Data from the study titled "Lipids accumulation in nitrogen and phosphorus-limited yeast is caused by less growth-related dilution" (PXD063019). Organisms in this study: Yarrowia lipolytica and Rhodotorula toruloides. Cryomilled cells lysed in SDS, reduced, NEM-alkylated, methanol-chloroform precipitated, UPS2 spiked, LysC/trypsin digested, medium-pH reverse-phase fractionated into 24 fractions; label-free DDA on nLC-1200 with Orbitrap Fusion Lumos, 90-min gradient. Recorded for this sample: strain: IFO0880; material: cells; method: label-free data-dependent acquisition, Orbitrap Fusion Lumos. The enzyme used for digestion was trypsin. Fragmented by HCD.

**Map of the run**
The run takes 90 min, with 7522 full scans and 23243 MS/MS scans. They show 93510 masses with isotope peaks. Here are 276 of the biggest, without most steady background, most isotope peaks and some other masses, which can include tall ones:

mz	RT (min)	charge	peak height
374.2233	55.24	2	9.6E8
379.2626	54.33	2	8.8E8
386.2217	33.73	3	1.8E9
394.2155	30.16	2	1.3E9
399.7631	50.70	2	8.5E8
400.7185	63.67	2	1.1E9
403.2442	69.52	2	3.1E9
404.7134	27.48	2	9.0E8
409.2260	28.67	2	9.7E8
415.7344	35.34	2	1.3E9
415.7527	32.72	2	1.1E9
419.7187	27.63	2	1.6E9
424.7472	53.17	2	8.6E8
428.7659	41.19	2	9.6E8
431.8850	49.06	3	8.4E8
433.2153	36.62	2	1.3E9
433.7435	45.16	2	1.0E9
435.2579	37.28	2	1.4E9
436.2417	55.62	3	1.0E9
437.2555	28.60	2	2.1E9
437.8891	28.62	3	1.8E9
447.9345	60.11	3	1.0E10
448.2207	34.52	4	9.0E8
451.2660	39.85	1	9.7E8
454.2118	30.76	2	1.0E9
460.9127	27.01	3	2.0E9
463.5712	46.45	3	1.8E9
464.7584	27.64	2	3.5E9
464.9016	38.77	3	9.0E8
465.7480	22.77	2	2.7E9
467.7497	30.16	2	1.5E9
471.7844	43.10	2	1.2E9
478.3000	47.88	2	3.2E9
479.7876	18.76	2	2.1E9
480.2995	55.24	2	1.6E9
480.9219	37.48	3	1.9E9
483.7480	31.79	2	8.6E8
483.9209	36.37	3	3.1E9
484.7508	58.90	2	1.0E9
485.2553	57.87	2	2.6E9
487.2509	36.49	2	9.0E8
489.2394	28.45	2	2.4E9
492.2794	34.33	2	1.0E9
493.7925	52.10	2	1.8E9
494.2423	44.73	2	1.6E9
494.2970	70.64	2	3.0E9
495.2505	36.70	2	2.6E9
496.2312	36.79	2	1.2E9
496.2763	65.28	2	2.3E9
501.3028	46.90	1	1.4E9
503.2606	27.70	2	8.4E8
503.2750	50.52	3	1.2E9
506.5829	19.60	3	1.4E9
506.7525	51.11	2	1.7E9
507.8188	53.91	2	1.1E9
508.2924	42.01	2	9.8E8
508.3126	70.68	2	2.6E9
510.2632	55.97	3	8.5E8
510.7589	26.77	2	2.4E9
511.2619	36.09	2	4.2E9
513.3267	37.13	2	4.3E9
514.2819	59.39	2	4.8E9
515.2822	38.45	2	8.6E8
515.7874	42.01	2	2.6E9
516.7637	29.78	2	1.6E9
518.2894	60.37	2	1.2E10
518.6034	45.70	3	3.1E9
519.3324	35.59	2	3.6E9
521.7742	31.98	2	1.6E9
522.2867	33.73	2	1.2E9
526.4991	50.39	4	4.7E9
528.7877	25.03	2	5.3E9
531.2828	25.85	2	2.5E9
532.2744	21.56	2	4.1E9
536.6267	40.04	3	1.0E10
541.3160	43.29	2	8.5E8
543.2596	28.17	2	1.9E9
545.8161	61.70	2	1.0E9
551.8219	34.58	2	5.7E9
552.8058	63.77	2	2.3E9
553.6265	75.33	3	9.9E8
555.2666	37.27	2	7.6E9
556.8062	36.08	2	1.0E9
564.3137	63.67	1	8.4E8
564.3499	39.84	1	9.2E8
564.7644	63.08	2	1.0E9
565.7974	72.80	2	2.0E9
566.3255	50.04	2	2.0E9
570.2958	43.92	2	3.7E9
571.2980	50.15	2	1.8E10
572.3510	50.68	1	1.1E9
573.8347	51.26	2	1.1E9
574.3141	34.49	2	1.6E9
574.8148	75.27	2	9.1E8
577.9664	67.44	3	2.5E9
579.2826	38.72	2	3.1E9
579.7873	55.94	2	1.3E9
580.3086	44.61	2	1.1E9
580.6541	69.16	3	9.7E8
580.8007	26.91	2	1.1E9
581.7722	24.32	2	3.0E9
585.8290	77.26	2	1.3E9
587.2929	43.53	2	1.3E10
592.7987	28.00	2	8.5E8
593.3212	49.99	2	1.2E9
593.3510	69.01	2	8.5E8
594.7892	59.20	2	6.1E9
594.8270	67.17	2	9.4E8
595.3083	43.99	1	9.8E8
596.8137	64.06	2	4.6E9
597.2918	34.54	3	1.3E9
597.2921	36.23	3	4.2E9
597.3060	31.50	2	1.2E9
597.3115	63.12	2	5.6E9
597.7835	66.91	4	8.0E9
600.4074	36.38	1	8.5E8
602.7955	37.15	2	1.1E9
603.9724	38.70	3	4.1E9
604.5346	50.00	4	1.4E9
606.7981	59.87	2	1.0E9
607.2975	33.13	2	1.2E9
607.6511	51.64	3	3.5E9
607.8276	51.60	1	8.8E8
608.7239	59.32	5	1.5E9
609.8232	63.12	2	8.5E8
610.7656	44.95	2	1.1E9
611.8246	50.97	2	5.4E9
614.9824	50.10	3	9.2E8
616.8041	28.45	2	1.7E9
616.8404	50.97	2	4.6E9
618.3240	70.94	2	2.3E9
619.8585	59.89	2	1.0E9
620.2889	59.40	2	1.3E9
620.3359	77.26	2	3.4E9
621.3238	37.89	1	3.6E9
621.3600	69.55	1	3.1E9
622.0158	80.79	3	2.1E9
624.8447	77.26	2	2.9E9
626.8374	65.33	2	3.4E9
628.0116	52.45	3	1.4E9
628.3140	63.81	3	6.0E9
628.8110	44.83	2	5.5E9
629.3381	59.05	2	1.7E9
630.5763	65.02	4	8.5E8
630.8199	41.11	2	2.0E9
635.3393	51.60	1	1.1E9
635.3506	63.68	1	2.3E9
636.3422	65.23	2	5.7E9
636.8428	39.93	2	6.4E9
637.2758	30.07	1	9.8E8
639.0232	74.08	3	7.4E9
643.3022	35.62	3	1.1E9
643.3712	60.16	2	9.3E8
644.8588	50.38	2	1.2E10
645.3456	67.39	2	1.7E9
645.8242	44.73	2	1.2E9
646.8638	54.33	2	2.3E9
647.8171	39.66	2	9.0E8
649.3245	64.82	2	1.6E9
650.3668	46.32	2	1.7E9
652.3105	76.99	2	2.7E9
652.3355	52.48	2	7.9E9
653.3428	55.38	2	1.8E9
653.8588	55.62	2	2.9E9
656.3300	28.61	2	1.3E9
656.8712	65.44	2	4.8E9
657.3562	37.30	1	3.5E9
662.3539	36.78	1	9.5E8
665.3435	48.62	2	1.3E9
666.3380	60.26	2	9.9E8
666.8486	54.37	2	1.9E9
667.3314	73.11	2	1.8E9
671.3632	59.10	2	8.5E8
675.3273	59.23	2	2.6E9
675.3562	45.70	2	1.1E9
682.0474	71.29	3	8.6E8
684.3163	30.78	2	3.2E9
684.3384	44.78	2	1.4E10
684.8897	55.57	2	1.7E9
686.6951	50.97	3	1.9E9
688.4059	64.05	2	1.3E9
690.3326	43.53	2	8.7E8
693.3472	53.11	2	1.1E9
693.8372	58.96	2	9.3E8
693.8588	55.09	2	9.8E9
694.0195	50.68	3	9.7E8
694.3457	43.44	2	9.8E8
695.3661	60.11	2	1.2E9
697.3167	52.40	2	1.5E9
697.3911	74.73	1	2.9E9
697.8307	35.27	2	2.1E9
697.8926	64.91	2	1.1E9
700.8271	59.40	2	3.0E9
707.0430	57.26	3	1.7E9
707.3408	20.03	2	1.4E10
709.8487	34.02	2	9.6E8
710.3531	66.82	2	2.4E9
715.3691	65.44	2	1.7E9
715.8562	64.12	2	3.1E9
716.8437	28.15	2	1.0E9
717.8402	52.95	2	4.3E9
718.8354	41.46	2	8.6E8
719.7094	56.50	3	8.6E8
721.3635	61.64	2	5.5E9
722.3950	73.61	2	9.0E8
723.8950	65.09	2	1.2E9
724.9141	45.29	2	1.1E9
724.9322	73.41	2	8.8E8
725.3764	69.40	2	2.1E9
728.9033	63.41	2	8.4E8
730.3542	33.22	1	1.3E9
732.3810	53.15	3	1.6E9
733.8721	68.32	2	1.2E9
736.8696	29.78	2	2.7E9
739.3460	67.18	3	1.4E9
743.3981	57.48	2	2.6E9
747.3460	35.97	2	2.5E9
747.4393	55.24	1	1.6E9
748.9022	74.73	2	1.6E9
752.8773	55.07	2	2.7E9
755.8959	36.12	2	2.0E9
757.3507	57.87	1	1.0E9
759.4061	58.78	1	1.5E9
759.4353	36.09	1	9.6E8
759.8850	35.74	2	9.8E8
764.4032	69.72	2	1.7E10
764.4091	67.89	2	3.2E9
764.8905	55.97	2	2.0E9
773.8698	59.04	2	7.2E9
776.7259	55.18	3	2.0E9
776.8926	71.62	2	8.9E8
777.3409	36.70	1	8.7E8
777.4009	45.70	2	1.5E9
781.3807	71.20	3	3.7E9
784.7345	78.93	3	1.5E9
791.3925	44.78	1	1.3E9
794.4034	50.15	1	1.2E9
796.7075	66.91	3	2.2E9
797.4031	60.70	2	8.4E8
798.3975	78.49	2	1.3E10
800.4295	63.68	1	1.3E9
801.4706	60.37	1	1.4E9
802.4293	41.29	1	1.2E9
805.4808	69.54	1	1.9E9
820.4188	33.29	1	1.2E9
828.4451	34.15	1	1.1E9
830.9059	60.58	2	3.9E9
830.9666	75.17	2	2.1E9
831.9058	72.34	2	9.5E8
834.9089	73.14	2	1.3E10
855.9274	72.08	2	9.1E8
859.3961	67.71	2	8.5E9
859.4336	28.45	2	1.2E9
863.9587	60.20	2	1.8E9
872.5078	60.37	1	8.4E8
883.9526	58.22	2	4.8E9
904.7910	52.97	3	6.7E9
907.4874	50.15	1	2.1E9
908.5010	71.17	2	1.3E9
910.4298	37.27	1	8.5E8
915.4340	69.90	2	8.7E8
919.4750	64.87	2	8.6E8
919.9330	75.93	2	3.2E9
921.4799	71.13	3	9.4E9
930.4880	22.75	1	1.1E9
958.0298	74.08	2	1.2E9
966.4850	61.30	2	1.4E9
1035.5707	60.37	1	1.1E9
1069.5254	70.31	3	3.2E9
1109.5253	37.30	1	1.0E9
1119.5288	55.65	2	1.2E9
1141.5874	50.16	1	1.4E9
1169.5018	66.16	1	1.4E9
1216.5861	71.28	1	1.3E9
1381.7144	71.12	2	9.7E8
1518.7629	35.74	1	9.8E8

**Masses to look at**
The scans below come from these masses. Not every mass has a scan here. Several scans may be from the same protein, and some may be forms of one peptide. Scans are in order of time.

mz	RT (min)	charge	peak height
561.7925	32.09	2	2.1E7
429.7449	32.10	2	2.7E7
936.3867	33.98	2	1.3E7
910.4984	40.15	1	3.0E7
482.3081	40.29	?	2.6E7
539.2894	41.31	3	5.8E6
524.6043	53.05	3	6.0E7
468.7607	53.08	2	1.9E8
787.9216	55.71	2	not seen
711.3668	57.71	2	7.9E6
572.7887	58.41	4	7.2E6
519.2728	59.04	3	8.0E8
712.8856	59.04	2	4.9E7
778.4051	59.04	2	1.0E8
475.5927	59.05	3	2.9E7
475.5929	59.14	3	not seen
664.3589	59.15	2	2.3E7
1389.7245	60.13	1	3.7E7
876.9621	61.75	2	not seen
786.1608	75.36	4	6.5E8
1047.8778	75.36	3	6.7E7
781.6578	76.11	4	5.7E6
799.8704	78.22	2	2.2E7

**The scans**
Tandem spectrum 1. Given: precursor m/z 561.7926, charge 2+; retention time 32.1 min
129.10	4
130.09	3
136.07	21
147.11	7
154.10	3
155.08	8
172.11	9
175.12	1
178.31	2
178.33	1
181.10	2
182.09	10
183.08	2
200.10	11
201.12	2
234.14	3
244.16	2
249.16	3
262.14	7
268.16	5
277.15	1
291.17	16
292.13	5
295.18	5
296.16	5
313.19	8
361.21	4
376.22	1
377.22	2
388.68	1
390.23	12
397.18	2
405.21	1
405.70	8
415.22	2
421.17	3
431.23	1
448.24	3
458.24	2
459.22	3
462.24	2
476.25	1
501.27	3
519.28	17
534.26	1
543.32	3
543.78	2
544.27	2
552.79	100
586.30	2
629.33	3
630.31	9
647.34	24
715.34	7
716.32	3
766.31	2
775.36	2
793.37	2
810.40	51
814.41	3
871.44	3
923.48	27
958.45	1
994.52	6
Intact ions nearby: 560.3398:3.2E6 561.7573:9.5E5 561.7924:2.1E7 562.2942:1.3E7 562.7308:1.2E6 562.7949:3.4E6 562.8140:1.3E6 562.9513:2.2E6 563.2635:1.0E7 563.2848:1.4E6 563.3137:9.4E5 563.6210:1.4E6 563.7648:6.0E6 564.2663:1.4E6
Peptide call: QAIYQEVGSK, probability 0.99
Source protein: Fatty acid synthase subunit alpha (FGENESH: predicted gene_1.360, A0A0K3C4G6)
Ions assigned:
147.11  y1
234.14  y2
291.17  y3
390.23  y4
519.28  y5
647.34  y6
810.40  y7
405.70  y7++
923.48  y8
462.24  y8++
994.52  y9
200.10  b2
313.19  b3
476.25  b4
129.10  y1-H2O
130.09  y1-NH3
501.27  y5-H2O
629.33  y6-H2O
630.31  y6-NH3
793.37  y7-NH3
397.18  y7-NH3++
182.09  b2-H2O
183.08  b2-NH3
295.18  b3-H2O
296.16  b3-NH3
458.24  b4-H2O
459.22  b4-NH3
586.30  b5-H2O
715.34  b6-H2O
716.32  b6-NH3
814.41  b7-H2O
871.44  b8-H2O
958.45  b9-H2O
172.11  a2
552.79  prec-H2O++
249.16  IY-CO internal
277.15  IY internal
292.13  YQ internal
405.21  IYQ internal
421.17  YQE internal
534.26  IYQE internal
136.07  imm Y

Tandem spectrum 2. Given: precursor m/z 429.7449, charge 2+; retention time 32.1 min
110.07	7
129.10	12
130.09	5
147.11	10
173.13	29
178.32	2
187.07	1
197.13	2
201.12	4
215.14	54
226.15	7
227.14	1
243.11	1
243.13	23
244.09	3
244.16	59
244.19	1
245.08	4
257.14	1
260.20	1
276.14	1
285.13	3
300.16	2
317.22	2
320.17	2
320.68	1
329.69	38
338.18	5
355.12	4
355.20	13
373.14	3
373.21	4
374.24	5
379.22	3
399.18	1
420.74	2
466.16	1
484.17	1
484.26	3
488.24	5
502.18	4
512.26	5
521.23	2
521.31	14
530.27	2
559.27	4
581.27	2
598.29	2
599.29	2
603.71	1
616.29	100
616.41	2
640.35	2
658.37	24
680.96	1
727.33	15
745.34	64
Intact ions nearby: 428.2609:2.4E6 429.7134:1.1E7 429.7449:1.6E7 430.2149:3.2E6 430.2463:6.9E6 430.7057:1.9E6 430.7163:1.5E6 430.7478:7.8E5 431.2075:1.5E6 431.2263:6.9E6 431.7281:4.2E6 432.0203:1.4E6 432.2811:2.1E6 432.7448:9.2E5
Peptide call: TVHFGGLK, probability 0.99
Source protein: Fatty acid synthase subunit alpha (FGENESH: predicted gene_1.360, A0A0K3C4G6)
Ions assigned:
147.11  y1
260.20  y2
317.22  y3
374.24  y4
521.31  y5
658.37  y6
329.69  y6++
379.22  y7++
201.12  b2
338.18  b3
599.29  b6
129.10  y1-H2O
130.09  y1-NH3
320.17  b3-H2O
173.13  a2
420.74  prec-H2O++
399.18  HFGG internal
110.07  imm H

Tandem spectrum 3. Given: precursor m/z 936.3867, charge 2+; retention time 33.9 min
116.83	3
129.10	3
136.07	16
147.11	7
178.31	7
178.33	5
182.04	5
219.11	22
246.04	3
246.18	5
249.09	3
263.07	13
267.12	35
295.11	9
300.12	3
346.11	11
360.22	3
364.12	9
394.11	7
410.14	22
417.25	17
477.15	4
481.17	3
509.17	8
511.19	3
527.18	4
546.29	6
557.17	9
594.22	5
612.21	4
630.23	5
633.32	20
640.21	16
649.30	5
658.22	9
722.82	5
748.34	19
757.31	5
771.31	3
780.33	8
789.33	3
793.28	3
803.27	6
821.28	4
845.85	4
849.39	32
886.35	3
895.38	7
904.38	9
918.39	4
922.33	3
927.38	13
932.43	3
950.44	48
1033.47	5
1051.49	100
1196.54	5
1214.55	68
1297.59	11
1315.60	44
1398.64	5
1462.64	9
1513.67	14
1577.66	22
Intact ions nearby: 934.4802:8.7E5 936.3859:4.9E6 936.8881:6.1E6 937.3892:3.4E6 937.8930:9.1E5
Peptide call: YMDM(ox)TYTTTDSEGNVK, probability 0.99
Source protein: Fatty acid synthase subunit alpha (FGENESH: predicted gene_1.360, A0A0K3C4G6)
Ions assigned:
147.11  y1
246.18  y2
360.22  y3
417.25  y4
546.29  y5
633.32  y6
748.34  y7
849.39  y8
950.44  y9
1051.49  y10
1214.55  y11
1315.60  y12
1462.64  y13
1577.66  y14
789.33  y14++
295.11  b2
410.14  b3
557.17  b4
658.22  b5
821.28  b6
922.33  b7
129.10  y1-H2O
932.43  y9-H2O
1196.54  y11-H2O
1297.59  y12-H2O
649.30  y12-H2O++
1398.64  y13-CH4SO
722.82  y13-H2O++
1513.67  y14-CH4SO
780.33  y14-H2O++
845.85  y15-H2O++
594.22  b5-CH4SO
640.21  b5-H2O
803.27  b6-H2O
267.12  a2
630.23  a5
793.28  a6
927.38  prec-H2O++
249.09  M(ox)T internal
263.07  DM(ox) internal
346.11  DM(ox)T-H2O internal
364.12  DM(ox)T internal
394.11  MDM(ox) internal
527.18  DM(ox)TY internal
136.07  imm Y

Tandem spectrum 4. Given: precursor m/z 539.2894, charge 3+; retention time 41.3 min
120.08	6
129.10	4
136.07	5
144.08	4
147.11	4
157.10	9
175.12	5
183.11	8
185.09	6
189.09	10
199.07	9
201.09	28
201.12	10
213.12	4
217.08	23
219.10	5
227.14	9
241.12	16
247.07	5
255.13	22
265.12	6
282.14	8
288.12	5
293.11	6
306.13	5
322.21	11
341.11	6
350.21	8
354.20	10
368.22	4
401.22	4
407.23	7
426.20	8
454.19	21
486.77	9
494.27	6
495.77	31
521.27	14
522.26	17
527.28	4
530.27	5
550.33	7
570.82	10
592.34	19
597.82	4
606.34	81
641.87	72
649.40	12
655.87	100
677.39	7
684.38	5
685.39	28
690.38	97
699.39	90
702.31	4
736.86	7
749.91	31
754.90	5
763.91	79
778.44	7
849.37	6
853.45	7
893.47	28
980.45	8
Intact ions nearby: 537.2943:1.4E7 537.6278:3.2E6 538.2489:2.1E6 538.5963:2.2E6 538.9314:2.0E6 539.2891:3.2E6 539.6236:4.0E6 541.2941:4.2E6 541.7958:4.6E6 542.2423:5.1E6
Peptide call: RPSSQFLRPAAVSEA, probability 0.90
Source protein: Fatty acid synthase subunit alpha (FGENESH: predicted gene_1.360, A0A0K3C4G6)
Ions assigned:
219.10  y2
306.13  y3
486.77  b8++
570.82  b10++
606.34  b11++
655.87  b12++
699.39  b13++
763.91  b14++
201.09  y2-H2O
288.12  y3-H2O
597.82  b11-NH3++
690.38  b13-H2O++
754.90  b14-H2O++
157.10  PS-CO internal
185.09  PS internal
189.09  SE-CO internal
199.07  SE-H2O internal
217.08  SE internal
120.08  imm F

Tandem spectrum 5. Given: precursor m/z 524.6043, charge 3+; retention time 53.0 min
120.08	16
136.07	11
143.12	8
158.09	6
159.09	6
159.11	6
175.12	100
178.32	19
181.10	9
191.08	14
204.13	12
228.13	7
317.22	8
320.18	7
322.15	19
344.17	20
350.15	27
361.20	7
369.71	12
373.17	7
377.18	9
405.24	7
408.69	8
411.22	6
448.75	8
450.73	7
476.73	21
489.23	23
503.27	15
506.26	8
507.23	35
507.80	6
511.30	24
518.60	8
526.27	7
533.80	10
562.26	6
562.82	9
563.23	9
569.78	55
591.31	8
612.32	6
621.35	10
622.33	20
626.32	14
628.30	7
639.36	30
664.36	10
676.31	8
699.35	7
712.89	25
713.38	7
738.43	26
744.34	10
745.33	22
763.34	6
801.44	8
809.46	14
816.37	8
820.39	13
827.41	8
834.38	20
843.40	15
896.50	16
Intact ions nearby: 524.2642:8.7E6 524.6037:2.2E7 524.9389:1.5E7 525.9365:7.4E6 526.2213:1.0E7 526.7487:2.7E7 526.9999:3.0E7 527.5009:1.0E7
Peptide call: M(ox)PGGFGLSAVQGHLGK, probability 0.99
Source protein: Fatty acid synthase subunit alpha (FGENESH: predicted gene_1.360, A0A0K3C4G6)
Ions assigned:
204.13  y2
317.22  y3
159.11  y3++
511.30  y5
639.36  y6
320.18  y6++
738.43  y7
369.71  y7++
809.46  y8
405.24  y8++
896.50  y9
448.75  y9++
533.80  y11++
664.36  y14++
712.89  y15++
563.23  b6
676.31  b7
763.34  b8
834.38  b9
628.30  b13++
622.33  y6-NH3
361.20  y7-NH3++
181.10  b2-CH4SO
612.32  b7-CH4SO
699.35  b8-CH4SO
745.33  b8-H2O
816.37  b9-H2O
503.27  prec-CH4SO+++
518.60  prec-H2O+++
120.08  imm F

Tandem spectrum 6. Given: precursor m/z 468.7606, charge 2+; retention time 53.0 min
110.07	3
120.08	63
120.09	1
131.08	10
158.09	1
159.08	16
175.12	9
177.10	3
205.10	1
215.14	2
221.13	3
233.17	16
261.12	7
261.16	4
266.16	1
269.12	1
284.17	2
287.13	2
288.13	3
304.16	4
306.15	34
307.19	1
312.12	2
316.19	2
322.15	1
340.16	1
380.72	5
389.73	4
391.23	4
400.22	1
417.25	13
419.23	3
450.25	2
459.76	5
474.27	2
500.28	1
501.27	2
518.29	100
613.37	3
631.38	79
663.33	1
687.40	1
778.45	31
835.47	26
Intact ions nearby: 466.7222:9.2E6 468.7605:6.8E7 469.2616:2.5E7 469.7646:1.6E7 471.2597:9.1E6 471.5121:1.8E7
Peptide call: TGFITLER, probability 0.99
Source protein: Fatty acid synthase subunit alpha (FGENESH: predicted gene_1.360, A0A0K3C4G6)
Ions assigned:
175.12  y1
304.16  y2
417.25  y3
518.29  y4
631.38  y5
316.19  y5++
778.45  y6
389.73  y6++
835.47  y7
159.08  b2
306.15  b3
419.23  b4
158.09  y1-NH3
287.13  y2-NH3
400.22  y3-NH3
500.28  y4-H2O
501.27  y4-NH3
613.37  y5-H2O
307.19  y5-H2O++
380.72  y6-H2O++
288.13  b3-H2O
131.08  a2
391.23  a4
459.76  prec-H2O++
177.10  GF-CO internal
205.10  GF internal
215.14  IT internal
233.17  FI-CO internal
261.16  FI internal
120.08  imm F

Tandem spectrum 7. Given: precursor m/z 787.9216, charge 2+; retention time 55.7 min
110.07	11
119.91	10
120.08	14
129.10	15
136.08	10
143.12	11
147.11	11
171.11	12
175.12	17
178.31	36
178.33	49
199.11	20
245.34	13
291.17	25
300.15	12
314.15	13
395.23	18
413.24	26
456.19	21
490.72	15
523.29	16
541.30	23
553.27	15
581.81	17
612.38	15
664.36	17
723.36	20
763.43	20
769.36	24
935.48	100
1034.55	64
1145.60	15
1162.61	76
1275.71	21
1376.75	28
Peptide call: TPTLQVGDVVTTTSR, probability 0.99
Source protein: Fatty acid synthase subunit alpha (FGENESH: predicted gene_1.360, A0A0K3C4G6)
Ions assigned:
175.12  y1
664.36  y6
763.43  y7
935.48  y9
1034.55  y10
1162.61  y11
581.81  y11++
1275.71  y12
1376.75  y13
199.11  b2
300.15  b3
413.24  b4
541.30  b5
1145.60  y11-NH3
395.23  b4-H2O
523.29  b5-H2O
171.11  a2

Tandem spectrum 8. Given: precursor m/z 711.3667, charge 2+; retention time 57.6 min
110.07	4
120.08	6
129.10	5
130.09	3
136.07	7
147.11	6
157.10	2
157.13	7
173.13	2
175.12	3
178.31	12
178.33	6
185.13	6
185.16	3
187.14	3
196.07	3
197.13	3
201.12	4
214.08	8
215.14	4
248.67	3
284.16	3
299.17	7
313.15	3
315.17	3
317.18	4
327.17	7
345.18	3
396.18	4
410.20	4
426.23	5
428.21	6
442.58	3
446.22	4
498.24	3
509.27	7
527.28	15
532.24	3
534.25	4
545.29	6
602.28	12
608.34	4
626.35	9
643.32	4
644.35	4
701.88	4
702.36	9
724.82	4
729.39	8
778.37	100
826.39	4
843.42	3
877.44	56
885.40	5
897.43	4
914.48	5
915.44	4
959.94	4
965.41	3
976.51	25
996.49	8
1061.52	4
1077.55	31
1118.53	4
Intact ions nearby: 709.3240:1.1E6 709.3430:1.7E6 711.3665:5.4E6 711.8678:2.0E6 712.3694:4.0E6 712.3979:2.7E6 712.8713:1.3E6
Peptide call: GSSLTVVPFN(deam)QGSK, probability 0.45; else GSSLTVVPFNQ(deam)GSK, probability 0.40
Too few site-determining ions to place the modification firmly.
Source protein: Fatty acid synthase subunit alpha (FGENESH: predicted gene_1.360, A0A0K3C4G6)
Ions assigned (top candidate):
147.11  y1
534.25  y5
778.37  y7
877.44  y8
976.51  y9
1077.55  y10
345.18  b4
446.22  b5
545.29  b6
129.10  y1-H2O
130.09  y1-NH3
214.08  b3-H2O
327.17  b4-H2O
428.21  b5-H2O
527.28  b6-H2O
626.35  b7-H2O
317.18  a4
702.36  prec-H2O++
173.13  SL-CO internal
187.14  LT-CO internal
197.13  VP internal
201.12  SL internal
215.14  LT internal
120.08  imm F

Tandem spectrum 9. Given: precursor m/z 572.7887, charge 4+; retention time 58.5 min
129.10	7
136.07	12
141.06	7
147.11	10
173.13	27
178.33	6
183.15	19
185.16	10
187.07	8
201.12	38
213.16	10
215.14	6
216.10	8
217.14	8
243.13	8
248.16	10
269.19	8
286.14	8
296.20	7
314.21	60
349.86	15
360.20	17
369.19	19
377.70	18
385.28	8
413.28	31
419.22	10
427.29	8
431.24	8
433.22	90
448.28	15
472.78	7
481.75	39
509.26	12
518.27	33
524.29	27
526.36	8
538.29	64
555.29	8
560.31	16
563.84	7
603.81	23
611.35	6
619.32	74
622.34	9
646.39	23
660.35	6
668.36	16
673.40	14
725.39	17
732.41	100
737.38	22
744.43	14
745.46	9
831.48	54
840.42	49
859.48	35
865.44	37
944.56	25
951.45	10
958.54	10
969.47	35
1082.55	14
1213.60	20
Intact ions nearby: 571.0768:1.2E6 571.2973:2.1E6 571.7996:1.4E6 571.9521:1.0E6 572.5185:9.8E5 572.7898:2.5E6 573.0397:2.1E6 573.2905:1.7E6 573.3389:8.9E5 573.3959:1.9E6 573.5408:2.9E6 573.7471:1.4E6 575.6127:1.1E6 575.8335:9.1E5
Peptide call: RHGSALDQPIMLEN(deam)GGYSLTK, probability 0.99
Source protein: Fatty acid synthase subunit alpha (FGENESH: predicted gene_1.360, A0A0K3C4G6)
Ions assigned:
147.11  y1
248.16  y2
448.28  y4
611.35  y5
668.36  y6
725.39  y7
840.42  y8
969.47  y9
1082.55  y10
1213.60  y11
509.26  b5
622.34  b6
737.38  b7
369.19  b7++
865.44  b8
433.22  b8++
481.75  b9++
538.29  b10++
603.81  b11++
660.35  b12++
431.24  y4-NH3
951.45  y9-H2O
243.13  LE internal
136.07  imm Y

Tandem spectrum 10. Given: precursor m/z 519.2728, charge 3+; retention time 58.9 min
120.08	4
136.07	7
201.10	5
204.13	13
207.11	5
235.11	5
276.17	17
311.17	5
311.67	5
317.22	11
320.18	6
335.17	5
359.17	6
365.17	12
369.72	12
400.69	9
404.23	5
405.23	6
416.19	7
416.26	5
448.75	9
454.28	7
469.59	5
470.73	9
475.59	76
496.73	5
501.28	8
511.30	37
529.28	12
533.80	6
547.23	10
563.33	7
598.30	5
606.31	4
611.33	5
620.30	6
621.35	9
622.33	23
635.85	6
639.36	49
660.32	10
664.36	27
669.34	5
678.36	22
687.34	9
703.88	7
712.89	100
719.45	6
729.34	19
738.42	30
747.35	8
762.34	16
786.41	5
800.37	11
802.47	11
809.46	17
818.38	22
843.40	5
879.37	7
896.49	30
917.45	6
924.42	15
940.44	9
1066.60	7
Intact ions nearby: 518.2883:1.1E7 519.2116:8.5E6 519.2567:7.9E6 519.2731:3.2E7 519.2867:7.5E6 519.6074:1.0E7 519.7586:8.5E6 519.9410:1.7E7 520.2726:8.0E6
Relative to scan 5, this peptide measures about 15.99 Da lighter. Shared peaks include scan 5's y7++, y8, y8++, y9, y9++, y11++, y14++ and y15++. Moved by the same mass, divided by the ion's charge: scan 5's b6 to 547.23, b7 to 660.32, b8 to 747.35, b9 to 818.38, b13++ to 620.30.
Peptide call: MPGGFGLSAVQGHLGK, probability 0.99
Source protein: Fatty acid synthase subunit alpha (FGENESH: predicted gene_1.360, A0A0K3C4G6)
Ions assigned:
204.13  y2
317.22  y3
454.28  y4
511.30  y5
639.36  y6
320.18  y6++
738.42  y7
369.72  y7++
809.46  y8
405.23  y8++
896.49  y9
448.75  y9++
1066.60  y11
533.80  y11++
635.85  y13++
664.36  y14++
712.89  y15++
475.59  y15+++
547.23  b6
660.32  b7
747.35  b8
818.38  b9
917.45  b10
620.30  b13++
622.33  y6-NH3
311.67  y6-NH3++
703.88  y15-H2O++
729.34  b8-H2O
800.37  b9-H2O
201.10  a2
359.17  PGGF internal
416.19  PGGFG internal
529.28  PGGFGL internal
120.08  imm F

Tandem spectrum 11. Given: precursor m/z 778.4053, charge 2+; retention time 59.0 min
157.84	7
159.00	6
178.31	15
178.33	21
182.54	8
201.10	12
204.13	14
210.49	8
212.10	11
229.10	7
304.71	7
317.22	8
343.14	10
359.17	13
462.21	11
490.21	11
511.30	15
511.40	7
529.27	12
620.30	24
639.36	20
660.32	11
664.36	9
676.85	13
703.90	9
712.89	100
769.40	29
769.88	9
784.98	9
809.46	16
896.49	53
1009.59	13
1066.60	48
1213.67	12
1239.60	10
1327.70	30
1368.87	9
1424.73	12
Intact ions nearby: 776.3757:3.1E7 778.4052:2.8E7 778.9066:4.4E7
The same neutral mass as scan 10, at another charge and at about the same time. Shared peaks include scan 10's y3, y5, y6, y8, y9, y11, y14++ and y15++.
Peptide call: MPGGFGLSAVQGHLGK, probability 0.99
Source protein: Fatty acid synthase subunit alpha (FGENESH: predicted gene_1.360, A0A0K3C4G6)
Ions assigned:
204.13  y2
317.22  y3
511.30  y5
639.36  y6
809.46  y8
896.49  y9
1009.59  y10
1066.60  y11
1213.67  y12
1327.70  y14
664.36  y14++
712.89  y15++
229.10  b2
343.14  b4
490.21  b5
660.32  b7
1239.60  b13
620.30  b13++
676.85  b14++
201.10  a2
769.40  prec-H2O++
769.88  prec-NH3++
212.10  PGG internal
359.17  PGGF internal
529.27  PGGFGL internal

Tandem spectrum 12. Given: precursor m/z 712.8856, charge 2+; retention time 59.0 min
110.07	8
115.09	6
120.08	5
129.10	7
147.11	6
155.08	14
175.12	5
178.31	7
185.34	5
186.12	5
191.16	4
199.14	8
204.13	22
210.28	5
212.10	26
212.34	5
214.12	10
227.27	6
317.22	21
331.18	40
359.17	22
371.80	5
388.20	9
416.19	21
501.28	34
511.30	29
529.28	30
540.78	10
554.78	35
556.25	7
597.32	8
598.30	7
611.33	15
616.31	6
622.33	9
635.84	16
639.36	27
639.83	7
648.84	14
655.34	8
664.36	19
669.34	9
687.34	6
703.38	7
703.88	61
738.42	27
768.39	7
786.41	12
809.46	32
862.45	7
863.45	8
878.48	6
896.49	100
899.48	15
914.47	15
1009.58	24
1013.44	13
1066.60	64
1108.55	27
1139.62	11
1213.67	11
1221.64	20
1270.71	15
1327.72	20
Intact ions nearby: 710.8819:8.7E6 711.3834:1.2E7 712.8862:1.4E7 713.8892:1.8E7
Relative to scan 11, this peptide measures about 131.04 Da lighter. The two peak together, so the shorter may have broken off the longer in the ion source. Shared peaks include that scan's y6, y8, y9, y10, y11, y12, y14 and y14++. Shifted by that mass, divided by the ion's charge: that scan's b4 to 212.10 (b3 here), b5 to 359.17 (b4 here), b7 to 529.28 (b6 here), b13 to 1108.55 (b12 here), b13++ to 554.78 (b12++ here).
Peptide call: PGGFGLSAVQGHLGK, probability 0.99
Source protein: Fatty acid synthase subunit alpha (FGENESH: predicted gene_1.360, A0A0K3C4G6)
Ions assigned:
147.11  y1
204.13  y2
317.22  y3
511.30  y5
639.36  y6
738.42  y7
809.46  y8
896.49  y9
1009.58  y10
1066.60  y11
1213.67  y12
635.84  y13++
1327.72  y14
664.36  y14++
155.08  b2
212.10  b3
359.17  b4
416.19  b5
529.28  b6
616.31  b7
687.34  b8
786.41  b9
914.47  b10
1108.55  b12
554.78  b12++
1221.64  b13
611.33  b13++
639.83  b14++
129.10  y1-H2O
186.12  y2-H2O
622.33  y6-NH3
878.48  y9-H2O
598.30  b7-H2O
669.34  b8-H2O
331.18  a4
388.20  a5
501.28  a6
703.88  prec-H2O++
110.07  imm H
120.08  imm F

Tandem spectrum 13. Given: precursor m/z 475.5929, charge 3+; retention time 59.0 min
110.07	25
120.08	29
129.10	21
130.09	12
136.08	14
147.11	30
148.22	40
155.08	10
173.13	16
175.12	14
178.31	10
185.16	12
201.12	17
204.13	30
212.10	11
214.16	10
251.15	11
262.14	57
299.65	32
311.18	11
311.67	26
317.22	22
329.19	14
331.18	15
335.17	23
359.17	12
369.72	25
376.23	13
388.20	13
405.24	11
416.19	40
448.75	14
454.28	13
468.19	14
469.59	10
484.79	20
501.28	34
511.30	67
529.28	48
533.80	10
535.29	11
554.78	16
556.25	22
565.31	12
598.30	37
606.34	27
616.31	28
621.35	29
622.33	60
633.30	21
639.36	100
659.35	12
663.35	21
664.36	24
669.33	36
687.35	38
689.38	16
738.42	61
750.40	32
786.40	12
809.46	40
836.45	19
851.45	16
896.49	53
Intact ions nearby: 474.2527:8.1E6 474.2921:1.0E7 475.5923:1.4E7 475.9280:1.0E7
The same neutral mass as scan 12, in a different charge state and at about the same time. Shared peaks include that scan's y2, y3, y5, y6, y7, y8, y9 and y14++.
Peptide call: PGGFGLSAVQGHLGK, probability 0.99
Source protein: Fatty acid synthase subunit alpha (FGENESH: predicted gene_1.360, A0A0K3C4G6)
Ions assigned:
147.11  y1
204.13  y2
317.22  y3
454.28  y4
511.30  y5
639.36  y6
738.42  y7
369.72  y7++
809.46  y8
405.24  y8++
896.49  y9
448.75  y9++
533.80  y11++
664.36  y14++
155.08  b2
212.10  b3
359.17  b4
416.19  b5
529.28  b6
616.31  b7
687.35  b8
786.40  b9
554.78  b12++
129.10  y1-H2O
130.09  y1-NH3
622.33  y6-NH3
311.67  y6-NH3++
598.30  b7-H2O
669.33  b8-H2O
331.18  a4
388.20  a5
501.28  a6
659.35  a8
469.59  prec-H2O+++
173.13  LS-CO internal
201.12  LS internal
251.15  HL internal
110.07  imm H
120.08  imm F

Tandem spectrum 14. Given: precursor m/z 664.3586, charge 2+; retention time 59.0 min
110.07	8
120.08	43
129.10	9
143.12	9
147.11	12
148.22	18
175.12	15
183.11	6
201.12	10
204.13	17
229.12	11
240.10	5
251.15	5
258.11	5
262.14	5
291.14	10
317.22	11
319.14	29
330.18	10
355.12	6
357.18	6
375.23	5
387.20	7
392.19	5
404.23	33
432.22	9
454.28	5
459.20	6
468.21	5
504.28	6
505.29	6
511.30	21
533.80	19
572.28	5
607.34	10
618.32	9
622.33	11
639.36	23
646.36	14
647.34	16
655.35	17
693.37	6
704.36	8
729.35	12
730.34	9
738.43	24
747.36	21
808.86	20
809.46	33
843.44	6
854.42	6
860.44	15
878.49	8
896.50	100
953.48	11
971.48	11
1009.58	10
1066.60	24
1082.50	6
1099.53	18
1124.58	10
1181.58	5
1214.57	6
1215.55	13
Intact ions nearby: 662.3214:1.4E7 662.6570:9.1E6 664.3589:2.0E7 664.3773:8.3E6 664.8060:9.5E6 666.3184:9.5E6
Compared with scan 12, this peptide measures about 97.05 Da lighter. The peaks in common include that scan's y3, y5, y6, y7, y8, y9, y10 and y11. Moved by the same mass: scan 12's b5 to 319.14 (b4 here), b6 to 432.22 (b5 here), b13 to 1124.58 (b12 here).
Peptide call: GGFGLSAVQGHLGK, probability 0.99
Source protein: Fatty acid synthase subunit alpha (FGENESH: predicted gene_1.360, A0A0K3C4G6)
Ions assigned:
147.11  y1
204.13  y2
317.22  y3
454.28  y4
511.30  y5
639.36  y6
738.43  y7
809.46  y8
896.50  y9
1009.58  y10
505.29  y10++
1066.60  y11
533.80  y11++
607.34  y12++
319.14  b4
432.22  b5
1124.58  b12
129.10  y1-H2O
622.33  y6-NH3
878.49  y9-H2O
572.28  b7-H2O
291.14  a4
404.23  a5
655.35  prec-H2O++
183.11  LS-H2O internal
201.12  LS internal
251.15  HL internal
110.07  imm H
120.08  imm F

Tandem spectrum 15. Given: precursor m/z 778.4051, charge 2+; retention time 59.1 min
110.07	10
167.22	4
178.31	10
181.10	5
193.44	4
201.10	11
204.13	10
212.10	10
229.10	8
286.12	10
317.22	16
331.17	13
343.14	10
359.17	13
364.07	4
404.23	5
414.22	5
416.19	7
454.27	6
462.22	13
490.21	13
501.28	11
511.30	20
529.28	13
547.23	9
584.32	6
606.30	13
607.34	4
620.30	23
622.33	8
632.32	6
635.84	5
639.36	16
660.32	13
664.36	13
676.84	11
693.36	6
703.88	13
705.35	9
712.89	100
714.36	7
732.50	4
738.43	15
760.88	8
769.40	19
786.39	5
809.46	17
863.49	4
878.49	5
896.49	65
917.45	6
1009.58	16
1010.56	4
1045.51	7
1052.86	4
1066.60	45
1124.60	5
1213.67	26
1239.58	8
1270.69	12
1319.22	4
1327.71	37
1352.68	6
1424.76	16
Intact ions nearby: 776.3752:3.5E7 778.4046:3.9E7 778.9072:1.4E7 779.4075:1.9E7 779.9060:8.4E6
The same precursor as scan 11 and at about the same time. The peaks in common include that scan's y8, y9, y10, y11, y12, y14, y14++ and y15++.
Peptide call: MPGGFGLSAVQGHLGK, probability 0.99
Source protein: Fatty acid synthase subunit alpha (FGENESH: predicted gene_1.360, A0A0K3C4G6)
Ions assigned:
204.13  y2
317.22  y3
454.27  y4
511.30  y5
639.36  y6
738.43  y7
809.46  y8
896.49  y9
1009.58  y10
1066.60  y11
1213.67  y12
607.34  y12++
1270.69  y13
635.84  y13++
1327.71  y14
664.36  y14++
1424.76  y15
712.89  y15++
229.10  b2
286.12  b3
343.14  b4
490.21  b5
547.23  b6
660.32  b7
917.45  b10
1045.51  b11
1239.58  b13
620.30  b13++
1352.68  b14
676.84  b14++
705.35  b15++
622.33  y6-NH3
878.49  y9-H2O
703.88  y15-H2O++
201.10  a2
462.22  a5
632.32  a7
769.40  prec-H2O++
212.10  PGG internal
359.17  PGGF internal
416.19  PGGFG internal
529.28  PGGFGL internal
110.07  imm H

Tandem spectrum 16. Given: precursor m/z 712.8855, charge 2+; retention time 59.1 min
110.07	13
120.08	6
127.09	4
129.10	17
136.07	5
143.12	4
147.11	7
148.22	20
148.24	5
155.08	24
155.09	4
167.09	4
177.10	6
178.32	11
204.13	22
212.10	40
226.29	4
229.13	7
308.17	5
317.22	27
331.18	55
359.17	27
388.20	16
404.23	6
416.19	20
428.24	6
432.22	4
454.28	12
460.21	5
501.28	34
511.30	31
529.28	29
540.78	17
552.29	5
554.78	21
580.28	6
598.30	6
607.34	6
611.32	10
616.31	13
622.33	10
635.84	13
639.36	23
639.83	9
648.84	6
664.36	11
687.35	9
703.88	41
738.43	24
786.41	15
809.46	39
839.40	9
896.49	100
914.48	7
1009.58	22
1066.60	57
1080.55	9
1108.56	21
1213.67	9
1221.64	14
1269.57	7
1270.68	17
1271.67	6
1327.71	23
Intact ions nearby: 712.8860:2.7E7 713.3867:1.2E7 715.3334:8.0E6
Same precursor as scan 12 and at about the same time. Shared peaks include scan 12's y8, y9, y10, y11, y12, y13++, y14 and y14++.
Peptide call: PGGFGLSAVQGHLGK, probability 0.99
Source protein: Fatty acid synthase subunit alpha (FGENESH: predicted gene_1.360, A0A0K3C4G6)
Ions assigned:
147.11  y1
204.13  y2
317.22  y3
454.28  y4
511.30  y5
639.36  y6
738.43  y7
809.46  y8
896.49  y9
1009.58  y10
1066.60  y11
1213.67  y12
607.34  y12++
1270.68  y13
635.84  y13++
1327.71  y14
664.36  y14++
155.08  b2
212.10  b3
359.17  b4
416.19  b5
529.28  b6
616.31  b7
687.35  b8
786.41  b9
914.48  b10
1108.56  b12
554.78  b12++
1221.64  b13
611.32  b13++
639.83  b14++
129.10  y1-H2O
622.33  y6-NH3
598.30  b7-H2O
127.09  a2
331.18  a4
388.20  a5
501.28  a6
703.88  prec-H2O++
308.17  GHL internal
110.07  imm H
120.08  imm F

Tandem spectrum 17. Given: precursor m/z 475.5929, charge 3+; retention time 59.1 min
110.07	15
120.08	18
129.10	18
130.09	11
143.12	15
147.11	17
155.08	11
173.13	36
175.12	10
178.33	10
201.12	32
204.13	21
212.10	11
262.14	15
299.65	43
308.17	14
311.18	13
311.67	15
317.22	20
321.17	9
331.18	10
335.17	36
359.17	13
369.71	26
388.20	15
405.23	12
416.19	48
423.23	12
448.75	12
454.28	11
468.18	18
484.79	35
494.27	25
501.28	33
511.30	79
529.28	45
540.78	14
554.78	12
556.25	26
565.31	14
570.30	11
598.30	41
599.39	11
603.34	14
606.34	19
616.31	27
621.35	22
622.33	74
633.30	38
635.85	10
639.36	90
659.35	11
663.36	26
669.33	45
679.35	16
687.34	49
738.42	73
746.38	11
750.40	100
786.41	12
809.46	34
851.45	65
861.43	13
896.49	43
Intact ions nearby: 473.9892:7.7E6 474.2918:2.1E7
The same precursor as scan 13 and at about the same time. The peaks in common include scan 13's y5, y6, y7, y7++, y8, y8++, y9 and y9++.
Peptide call: PGGFGLSAVQGHLGK, probability 0.99
Source protein: Fatty acid synthase subunit alpha (FGENESH: predicted gene_1.360, A0A0K3C4G6)
Ions assigned:
147.11  y1
204.13  y2
317.22  y3
454.28  y4
511.30  y5
639.36  y6
738.42  y7
369.71  y7++
809.46  y8
405.23  y8++
896.49  y9
448.75  y9++
635.85  y13++
155.08  b2
212.10  b3
359.17  b4
416.19  b5
529.28  b6
616.31  b7
687.34  b8
786.41  b9
554.78  b12++
129.10  y1-H2O
130.09  y1-NH3
494.27  y5-NH3
622.33  y6-NH3
311.67  y6-NH3++
598.30  b7-H2O
669.33  b8-H2O
331.18  a4
388.20  a5
501.28  a6
659.35  a8
173.13  LS-CO internal
201.12  LS internal
308.17  GHL internal
110.07  imm H
120.08  imm F

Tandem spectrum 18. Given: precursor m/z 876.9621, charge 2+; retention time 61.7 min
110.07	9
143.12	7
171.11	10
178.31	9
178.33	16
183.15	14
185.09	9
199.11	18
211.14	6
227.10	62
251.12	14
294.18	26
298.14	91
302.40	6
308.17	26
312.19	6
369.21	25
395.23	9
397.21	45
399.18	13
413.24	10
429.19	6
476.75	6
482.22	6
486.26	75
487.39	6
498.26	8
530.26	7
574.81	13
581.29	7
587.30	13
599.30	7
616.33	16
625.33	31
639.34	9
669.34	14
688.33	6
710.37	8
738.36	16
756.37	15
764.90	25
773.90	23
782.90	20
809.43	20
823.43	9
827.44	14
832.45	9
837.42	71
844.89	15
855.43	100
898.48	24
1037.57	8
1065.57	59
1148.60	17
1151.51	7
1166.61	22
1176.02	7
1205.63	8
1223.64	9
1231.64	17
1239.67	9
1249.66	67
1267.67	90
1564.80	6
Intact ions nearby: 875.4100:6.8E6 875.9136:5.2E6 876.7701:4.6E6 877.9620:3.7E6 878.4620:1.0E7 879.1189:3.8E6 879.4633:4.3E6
Peptide call: VAHPTYSVPITTPEAVA, probability 0.99
Source protein: Fatty acid synthase subunit alpha (FGENESH: predicted gene_1.360, A0A0K3C4G6)
Ions assigned:
486.26  y5
587.30  y6
898.48  y9
827.44  y16++
171.11  b2
308.17  b3
669.34  b6
756.37  b7
855.43  b8
476.75  b9++
1065.57  b10
1166.61  b11
1267.67  b12
1564.80  b15
782.90  b15++
832.45  b16++
738.36  b7-H2O
837.42  b8-H2O
1148.60  b11-H2O
574.81  b11-H2O++
1249.66  b12-H2O
625.33  b12-H2O++
773.90  b15-H2O++
823.43  b16-H2O++
143.12  a2
1239.67  a12
183.15  PI-CO internal
199.11  PT internal
211.14  PI internal
227.10  PE internal
294.18  PIT-H2O internal
298.14  PEA internal
312.19  PIT internal
397.21  PEAV internal
413.24  PITT internal
429.19  TTPE internal
639.34  PITTPE internal
110.07  imm H

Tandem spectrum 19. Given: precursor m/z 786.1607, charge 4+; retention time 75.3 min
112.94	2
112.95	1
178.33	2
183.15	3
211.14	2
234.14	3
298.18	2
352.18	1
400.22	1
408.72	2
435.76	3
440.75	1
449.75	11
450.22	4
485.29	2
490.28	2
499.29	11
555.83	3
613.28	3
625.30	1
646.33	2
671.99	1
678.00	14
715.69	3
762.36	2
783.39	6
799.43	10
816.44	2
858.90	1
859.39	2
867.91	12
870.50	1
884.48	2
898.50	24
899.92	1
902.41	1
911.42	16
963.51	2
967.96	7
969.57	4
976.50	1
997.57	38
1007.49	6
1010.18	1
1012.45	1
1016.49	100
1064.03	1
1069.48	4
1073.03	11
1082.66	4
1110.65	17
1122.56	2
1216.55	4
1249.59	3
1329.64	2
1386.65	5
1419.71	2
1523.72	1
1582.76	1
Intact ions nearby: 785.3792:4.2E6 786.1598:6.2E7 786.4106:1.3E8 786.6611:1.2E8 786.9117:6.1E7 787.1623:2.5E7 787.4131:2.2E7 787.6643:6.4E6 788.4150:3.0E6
Peptide call: LTTRPTEVVLPLSPNHGLFGNDGLYSESK, probability 0.99
Source protein: Fatty acid synthase subunit alpha (FGENESH: predicted gene_1.360, A0A0K3C4G6)
Ions assigned:
234.14  y2
450.22  y4
613.28  y5
783.39  y7
1012.45  y9
1069.48  y10
1216.55  y11
1329.64  y12
1386.65  y13
1523.72  y14
762.36  y14++
867.91  y16++
911.42  y17++
967.96  y18++
1016.49  y19++
678.00  y19+++
1073.03  y20++
715.69  y20+++
1122.56  y21++
976.50  y27+++
1010.18  y28+++
799.43  b7
400.22  b7++
898.50  b8
449.75  b8++
997.57  b9
499.29  b9++
1110.65  b10
555.83  b10++
858.90  y16-H2O++
859.39  y16-NH3++
902.41  y17-H2O++
1007.49  y19-H2O++
1064.03  y20-H2O++
298.18  b3-H2O
440.75  b8-H2O++
490.28  b9-H2O++
870.50  a8
969.57  a9
1082.66  a10
183.15  LP-CO internal
211.14  LP internal
646.33  PLSPNH internal

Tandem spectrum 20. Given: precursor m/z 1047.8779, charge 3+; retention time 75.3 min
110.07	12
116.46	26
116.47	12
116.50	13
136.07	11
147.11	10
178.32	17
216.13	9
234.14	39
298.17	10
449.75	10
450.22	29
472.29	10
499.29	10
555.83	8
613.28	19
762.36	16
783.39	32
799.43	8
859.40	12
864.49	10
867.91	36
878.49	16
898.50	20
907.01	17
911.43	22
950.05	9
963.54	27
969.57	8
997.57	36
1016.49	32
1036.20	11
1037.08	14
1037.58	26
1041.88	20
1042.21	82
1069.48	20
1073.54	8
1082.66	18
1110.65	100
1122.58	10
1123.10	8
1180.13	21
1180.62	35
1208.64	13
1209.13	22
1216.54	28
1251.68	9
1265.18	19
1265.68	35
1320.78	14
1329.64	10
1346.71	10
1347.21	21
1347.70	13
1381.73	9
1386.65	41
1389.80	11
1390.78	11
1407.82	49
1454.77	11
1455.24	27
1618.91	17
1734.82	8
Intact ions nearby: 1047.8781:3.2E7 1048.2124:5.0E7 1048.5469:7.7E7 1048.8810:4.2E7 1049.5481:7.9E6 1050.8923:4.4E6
The same neutral mass as scan 19, in a different charge state and at about the same time. Shared peaks include scan 19's y11, y12, y13, y14++, y16++, y17++, y19++ and y21++.
Peptide call: LTTRPTEVVLPLSPNHGLFGNDGLYSESK, probability 0.99
Source protein: Fatty acid synthase subunit alpha (FGENESH: predicted gene_1.360, A0A0K3C4G6)
Ions assigned:
147.11  y1
234.14  y2
450.22  y4
613.28  y5
783.39  y7
1069.48  y10
1216.54  y11
1329.64  y12
1386.65  y13
762.36  y14++
1734.82  y16
867.91  y16++
911.43  y17++
1016.49  y19++
1122.58  y21++
472.29  b4
799.43  b7
898.50  b8
449.75  b8++
997.57  b9
499.29  b9++
1110.65  b10
555.83  b10++
1320.78  b12
1407.82  b13
1618.91  b15
878.49  b16++
907.01  b17++
963.54  b18++
1037.08  b19++
1180.13  b22++
1208.64  b23++
1265.18  b24++
1346.71  b25++
1454.77  b27++
216.13  y2-H2O
859.40  y16-NH3++
1455.24  y27-H2O++
298.17  b3-H2O
1389.80  b13-H2O
1390.78  b13-NH3
1381.73  b26-NH3++
969.57  a9
1082.66  a10
1041.88  prec-H2O+++
1042.21  prec-NH3+++
110.07  imm H
136.07  imm Y
1037.58  b19++ 13C
1180.62  b22++ 13C
1265.68  b24++ 13C
1347.21  b25++ 13C

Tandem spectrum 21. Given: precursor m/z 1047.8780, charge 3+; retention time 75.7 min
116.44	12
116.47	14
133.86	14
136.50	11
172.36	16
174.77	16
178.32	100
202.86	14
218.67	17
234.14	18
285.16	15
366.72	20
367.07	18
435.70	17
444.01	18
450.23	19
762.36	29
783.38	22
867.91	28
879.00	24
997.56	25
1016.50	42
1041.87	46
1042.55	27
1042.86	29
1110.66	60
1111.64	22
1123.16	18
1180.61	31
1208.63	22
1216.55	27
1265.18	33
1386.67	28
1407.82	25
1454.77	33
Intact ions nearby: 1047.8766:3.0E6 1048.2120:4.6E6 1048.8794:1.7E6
Same precursor as scan 20 and at about the same time. Recurring here: that scan's y2, y4, y7, y11, y13, y14++, y16++ and y19++.
Peptide call: LTTRPTEVVLPLSPNHGLFGNDGLYSESK, probability 0.90
Source protein: Fatty acid synthase subunit alpha (FGENESH: predicted gene_1.360, A0A0K3C4G6)
Ions assigned:
234.14  y2
450.23  y4
783.38  y7
1216.55  y11
1386.67  y13
762.36  y14++
867.91  y16++
1016.50  y19++
997.56  b9
1110.66  b10
1407.82  b13
1208.63  b23++
1265.18  b24++
1454.77  b27++
1041.87  prec-H2O+++

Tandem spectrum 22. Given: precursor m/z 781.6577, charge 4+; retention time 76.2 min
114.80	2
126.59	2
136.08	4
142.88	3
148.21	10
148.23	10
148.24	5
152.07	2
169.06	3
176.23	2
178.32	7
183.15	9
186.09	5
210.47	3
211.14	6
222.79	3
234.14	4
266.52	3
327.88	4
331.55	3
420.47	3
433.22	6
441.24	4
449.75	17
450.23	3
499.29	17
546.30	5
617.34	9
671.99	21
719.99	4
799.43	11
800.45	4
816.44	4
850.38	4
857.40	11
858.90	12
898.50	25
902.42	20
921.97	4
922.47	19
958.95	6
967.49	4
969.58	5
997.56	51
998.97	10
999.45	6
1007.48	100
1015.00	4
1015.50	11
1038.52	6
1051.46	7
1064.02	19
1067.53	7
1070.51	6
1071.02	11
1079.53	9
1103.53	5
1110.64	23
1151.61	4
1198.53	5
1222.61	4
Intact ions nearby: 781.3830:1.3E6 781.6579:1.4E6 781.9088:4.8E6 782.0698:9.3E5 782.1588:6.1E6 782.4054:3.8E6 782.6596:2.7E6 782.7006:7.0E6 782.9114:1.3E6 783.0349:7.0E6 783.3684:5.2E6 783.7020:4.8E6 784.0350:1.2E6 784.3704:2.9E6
Peptide call: LTTRPTEVVLPLSPNHGLFGND(-h2o)GLYSESK, probability 0.25; else LTTRPTEVVLPLSPNHGLFGNDGLYS(-h2o)ESK, probability 0.05; else LTTRPTEVVLPLSPNHGLFGNDGLYSE(-h2o)SK, probability 0.05
Too few site-determining ions to place the modification firmly.
Source protein: Fatty acid synthase subunit alpha (FGENESH: predicted gene_1.360, A0A0K3C4G6), if the peptide is right
Ions assigned (top candidate):
234.14  y2
1051.46  y10
1198.53  y11
858.90  y16++
902.42  y17++
958.95  y18++
1007.48  y19++
671.99  y19+++
1064.02  y20++
799.43  b7
898.50  b8
449.75  b8++
997.56  b9
499.29  b9++
1110.64  b10
850.38  y16-NH3++
998.97  y19-NH3++
441.24  b8-NH3++
969.58  a9
183.15  LP-CO internal
211.14  LP internal
136.08  imm Y

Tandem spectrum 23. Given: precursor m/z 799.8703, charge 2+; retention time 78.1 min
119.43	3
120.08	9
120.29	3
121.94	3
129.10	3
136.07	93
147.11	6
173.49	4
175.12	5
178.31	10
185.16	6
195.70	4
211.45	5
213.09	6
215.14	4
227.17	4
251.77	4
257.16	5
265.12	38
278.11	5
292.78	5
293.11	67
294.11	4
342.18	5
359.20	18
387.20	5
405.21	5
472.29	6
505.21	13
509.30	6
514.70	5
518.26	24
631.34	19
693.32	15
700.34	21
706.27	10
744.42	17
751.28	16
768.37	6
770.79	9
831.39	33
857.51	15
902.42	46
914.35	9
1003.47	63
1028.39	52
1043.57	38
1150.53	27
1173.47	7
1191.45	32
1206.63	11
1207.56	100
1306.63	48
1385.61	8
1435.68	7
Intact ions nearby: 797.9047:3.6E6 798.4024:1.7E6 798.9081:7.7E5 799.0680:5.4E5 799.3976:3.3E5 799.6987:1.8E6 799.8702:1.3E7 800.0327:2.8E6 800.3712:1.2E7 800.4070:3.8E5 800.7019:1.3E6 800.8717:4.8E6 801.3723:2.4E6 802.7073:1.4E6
Peptide call: YEVGFTAMC(nem)LPSR, probability 0.99
Source protein: Fatty acid synthase subunit alpha (FGENESH: predicted gene_1.360, A0A0K3C4G6)
Ions assigned:
175.12  y1
359.20  y3
472.29  y4
700.34  y5
831.39  y6
902.42  y7
1003.47  y8
1150.53  y9
1207.56  y10
1306.63  y11
1435.68  y12
293.11  b2
342.18  y3-NH3
265.12  a2
120.08  imm F
136.07  imm Y

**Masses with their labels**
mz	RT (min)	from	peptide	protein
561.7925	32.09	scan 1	QAIYQEVGSK	Fatty acid synthase subunit alpha (A0A0K3C4G6)
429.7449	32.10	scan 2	TVHFGGLK	Fatty acid synthase subunit alpha (A0A0K3C4G6)
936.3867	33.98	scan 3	YMDM(ox)TYTTTDSEGNVK	Fatty acid synthase subunit alpha (A0A0K3C4G6)
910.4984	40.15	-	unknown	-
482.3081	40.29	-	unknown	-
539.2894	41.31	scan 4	RPSSQFLRPAAVSEA	Fatty acid synthase subunit alpha (A0A0K3C4G6)
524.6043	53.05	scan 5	M(ox)PGGFGLSAVQGHLGK	Fatty acid synthase subunit alpha (A0A0K3C4G6)
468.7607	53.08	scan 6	TGFITLER	Fatty acid synthase subunit alpha (A0A0K3C4G6)
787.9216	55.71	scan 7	TPTLQVGDVVTTTSR	Fatty acid synthase subunit alpha (A0A0K3C4G6)
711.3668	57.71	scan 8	GSSLTVVPFN(deam)QGSK (site uncertain)	Fatty acid synthase subunit alpha (A0A0K3C4G6)
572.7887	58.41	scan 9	RHGSALDQPIMLEN(deam)GGYSLTK	Fatty acid synthase subunit alpha (A0A0K3C4G6)
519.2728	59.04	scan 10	MPGGFGLSAVQGHLGK	Fatty acid synthase subunit alpha (A0A0K3C4G6)
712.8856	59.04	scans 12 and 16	PGGFGLSAVQGHLGK	Fatty acid synthase subunit alpha (A0A0K3C4G6)
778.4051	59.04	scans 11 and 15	MPGGFGLSAVQGHLGK	Fatty acid synthase subunit alpha (A0A0K3C4G6)
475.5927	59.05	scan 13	PGGFGLSAVQGHLGK	Fatty acid synthase subunit alpha (A0A0K3C4G6)
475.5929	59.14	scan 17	PGGFGLSAVQGHLGK	Fatty acid synthase subunit alpha (A0A0K3C4G6)
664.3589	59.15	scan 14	GGFGLSAVQGHLGK	Fatty acid synthase subunit alpha (A0A0K3C4G6)
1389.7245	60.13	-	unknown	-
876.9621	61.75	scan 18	VAHPTYSVPITTPEAVA	Fatty acid synthase subunit alpha (A0A0K3C4G6)
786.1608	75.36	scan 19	LTTRPTEVVLPLSPNHGLFGNDGLYSESK	Fatty acid synthase subunit alpha (A0A0K3C4G6)
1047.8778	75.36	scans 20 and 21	LTTRPTEVVLPLSPNHGLFGNDGLYSESK	Fatty acid synthase subunit alpha (A0A0K3C4G6)
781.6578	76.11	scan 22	LTTRPTEVVLPLSPNHGLFGND(-h2o)GLYSESK (only a guess)	Fatty acid synthase subunit alpha (A0A0K3C4G6), if the peptide is right
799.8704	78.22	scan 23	YEVGFTAMC(nem)LPSR	Fatty acid synthase subunit alpha (A0A0K3C4G6)

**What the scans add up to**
- Scans 1, 2, 3, 4, 5, 6, 7, 8, 9, 10, 11, 12, 13, 14, 15, 16, 17, 18, 19, 20, 21 and 23: 14 peptides of Fatty acid synthase subunit alpha (FGENESH: predicted gene_1.360, A0A0K3C4G6). These scans cover residues 170-184, 247-263, 348-368, 438-450, 550-557, 565-580, 791-798, 1119-1134, 1669-1683, 1774-1797 and 1868-1896 of its 2928 residues. Scan 22 may belong here too.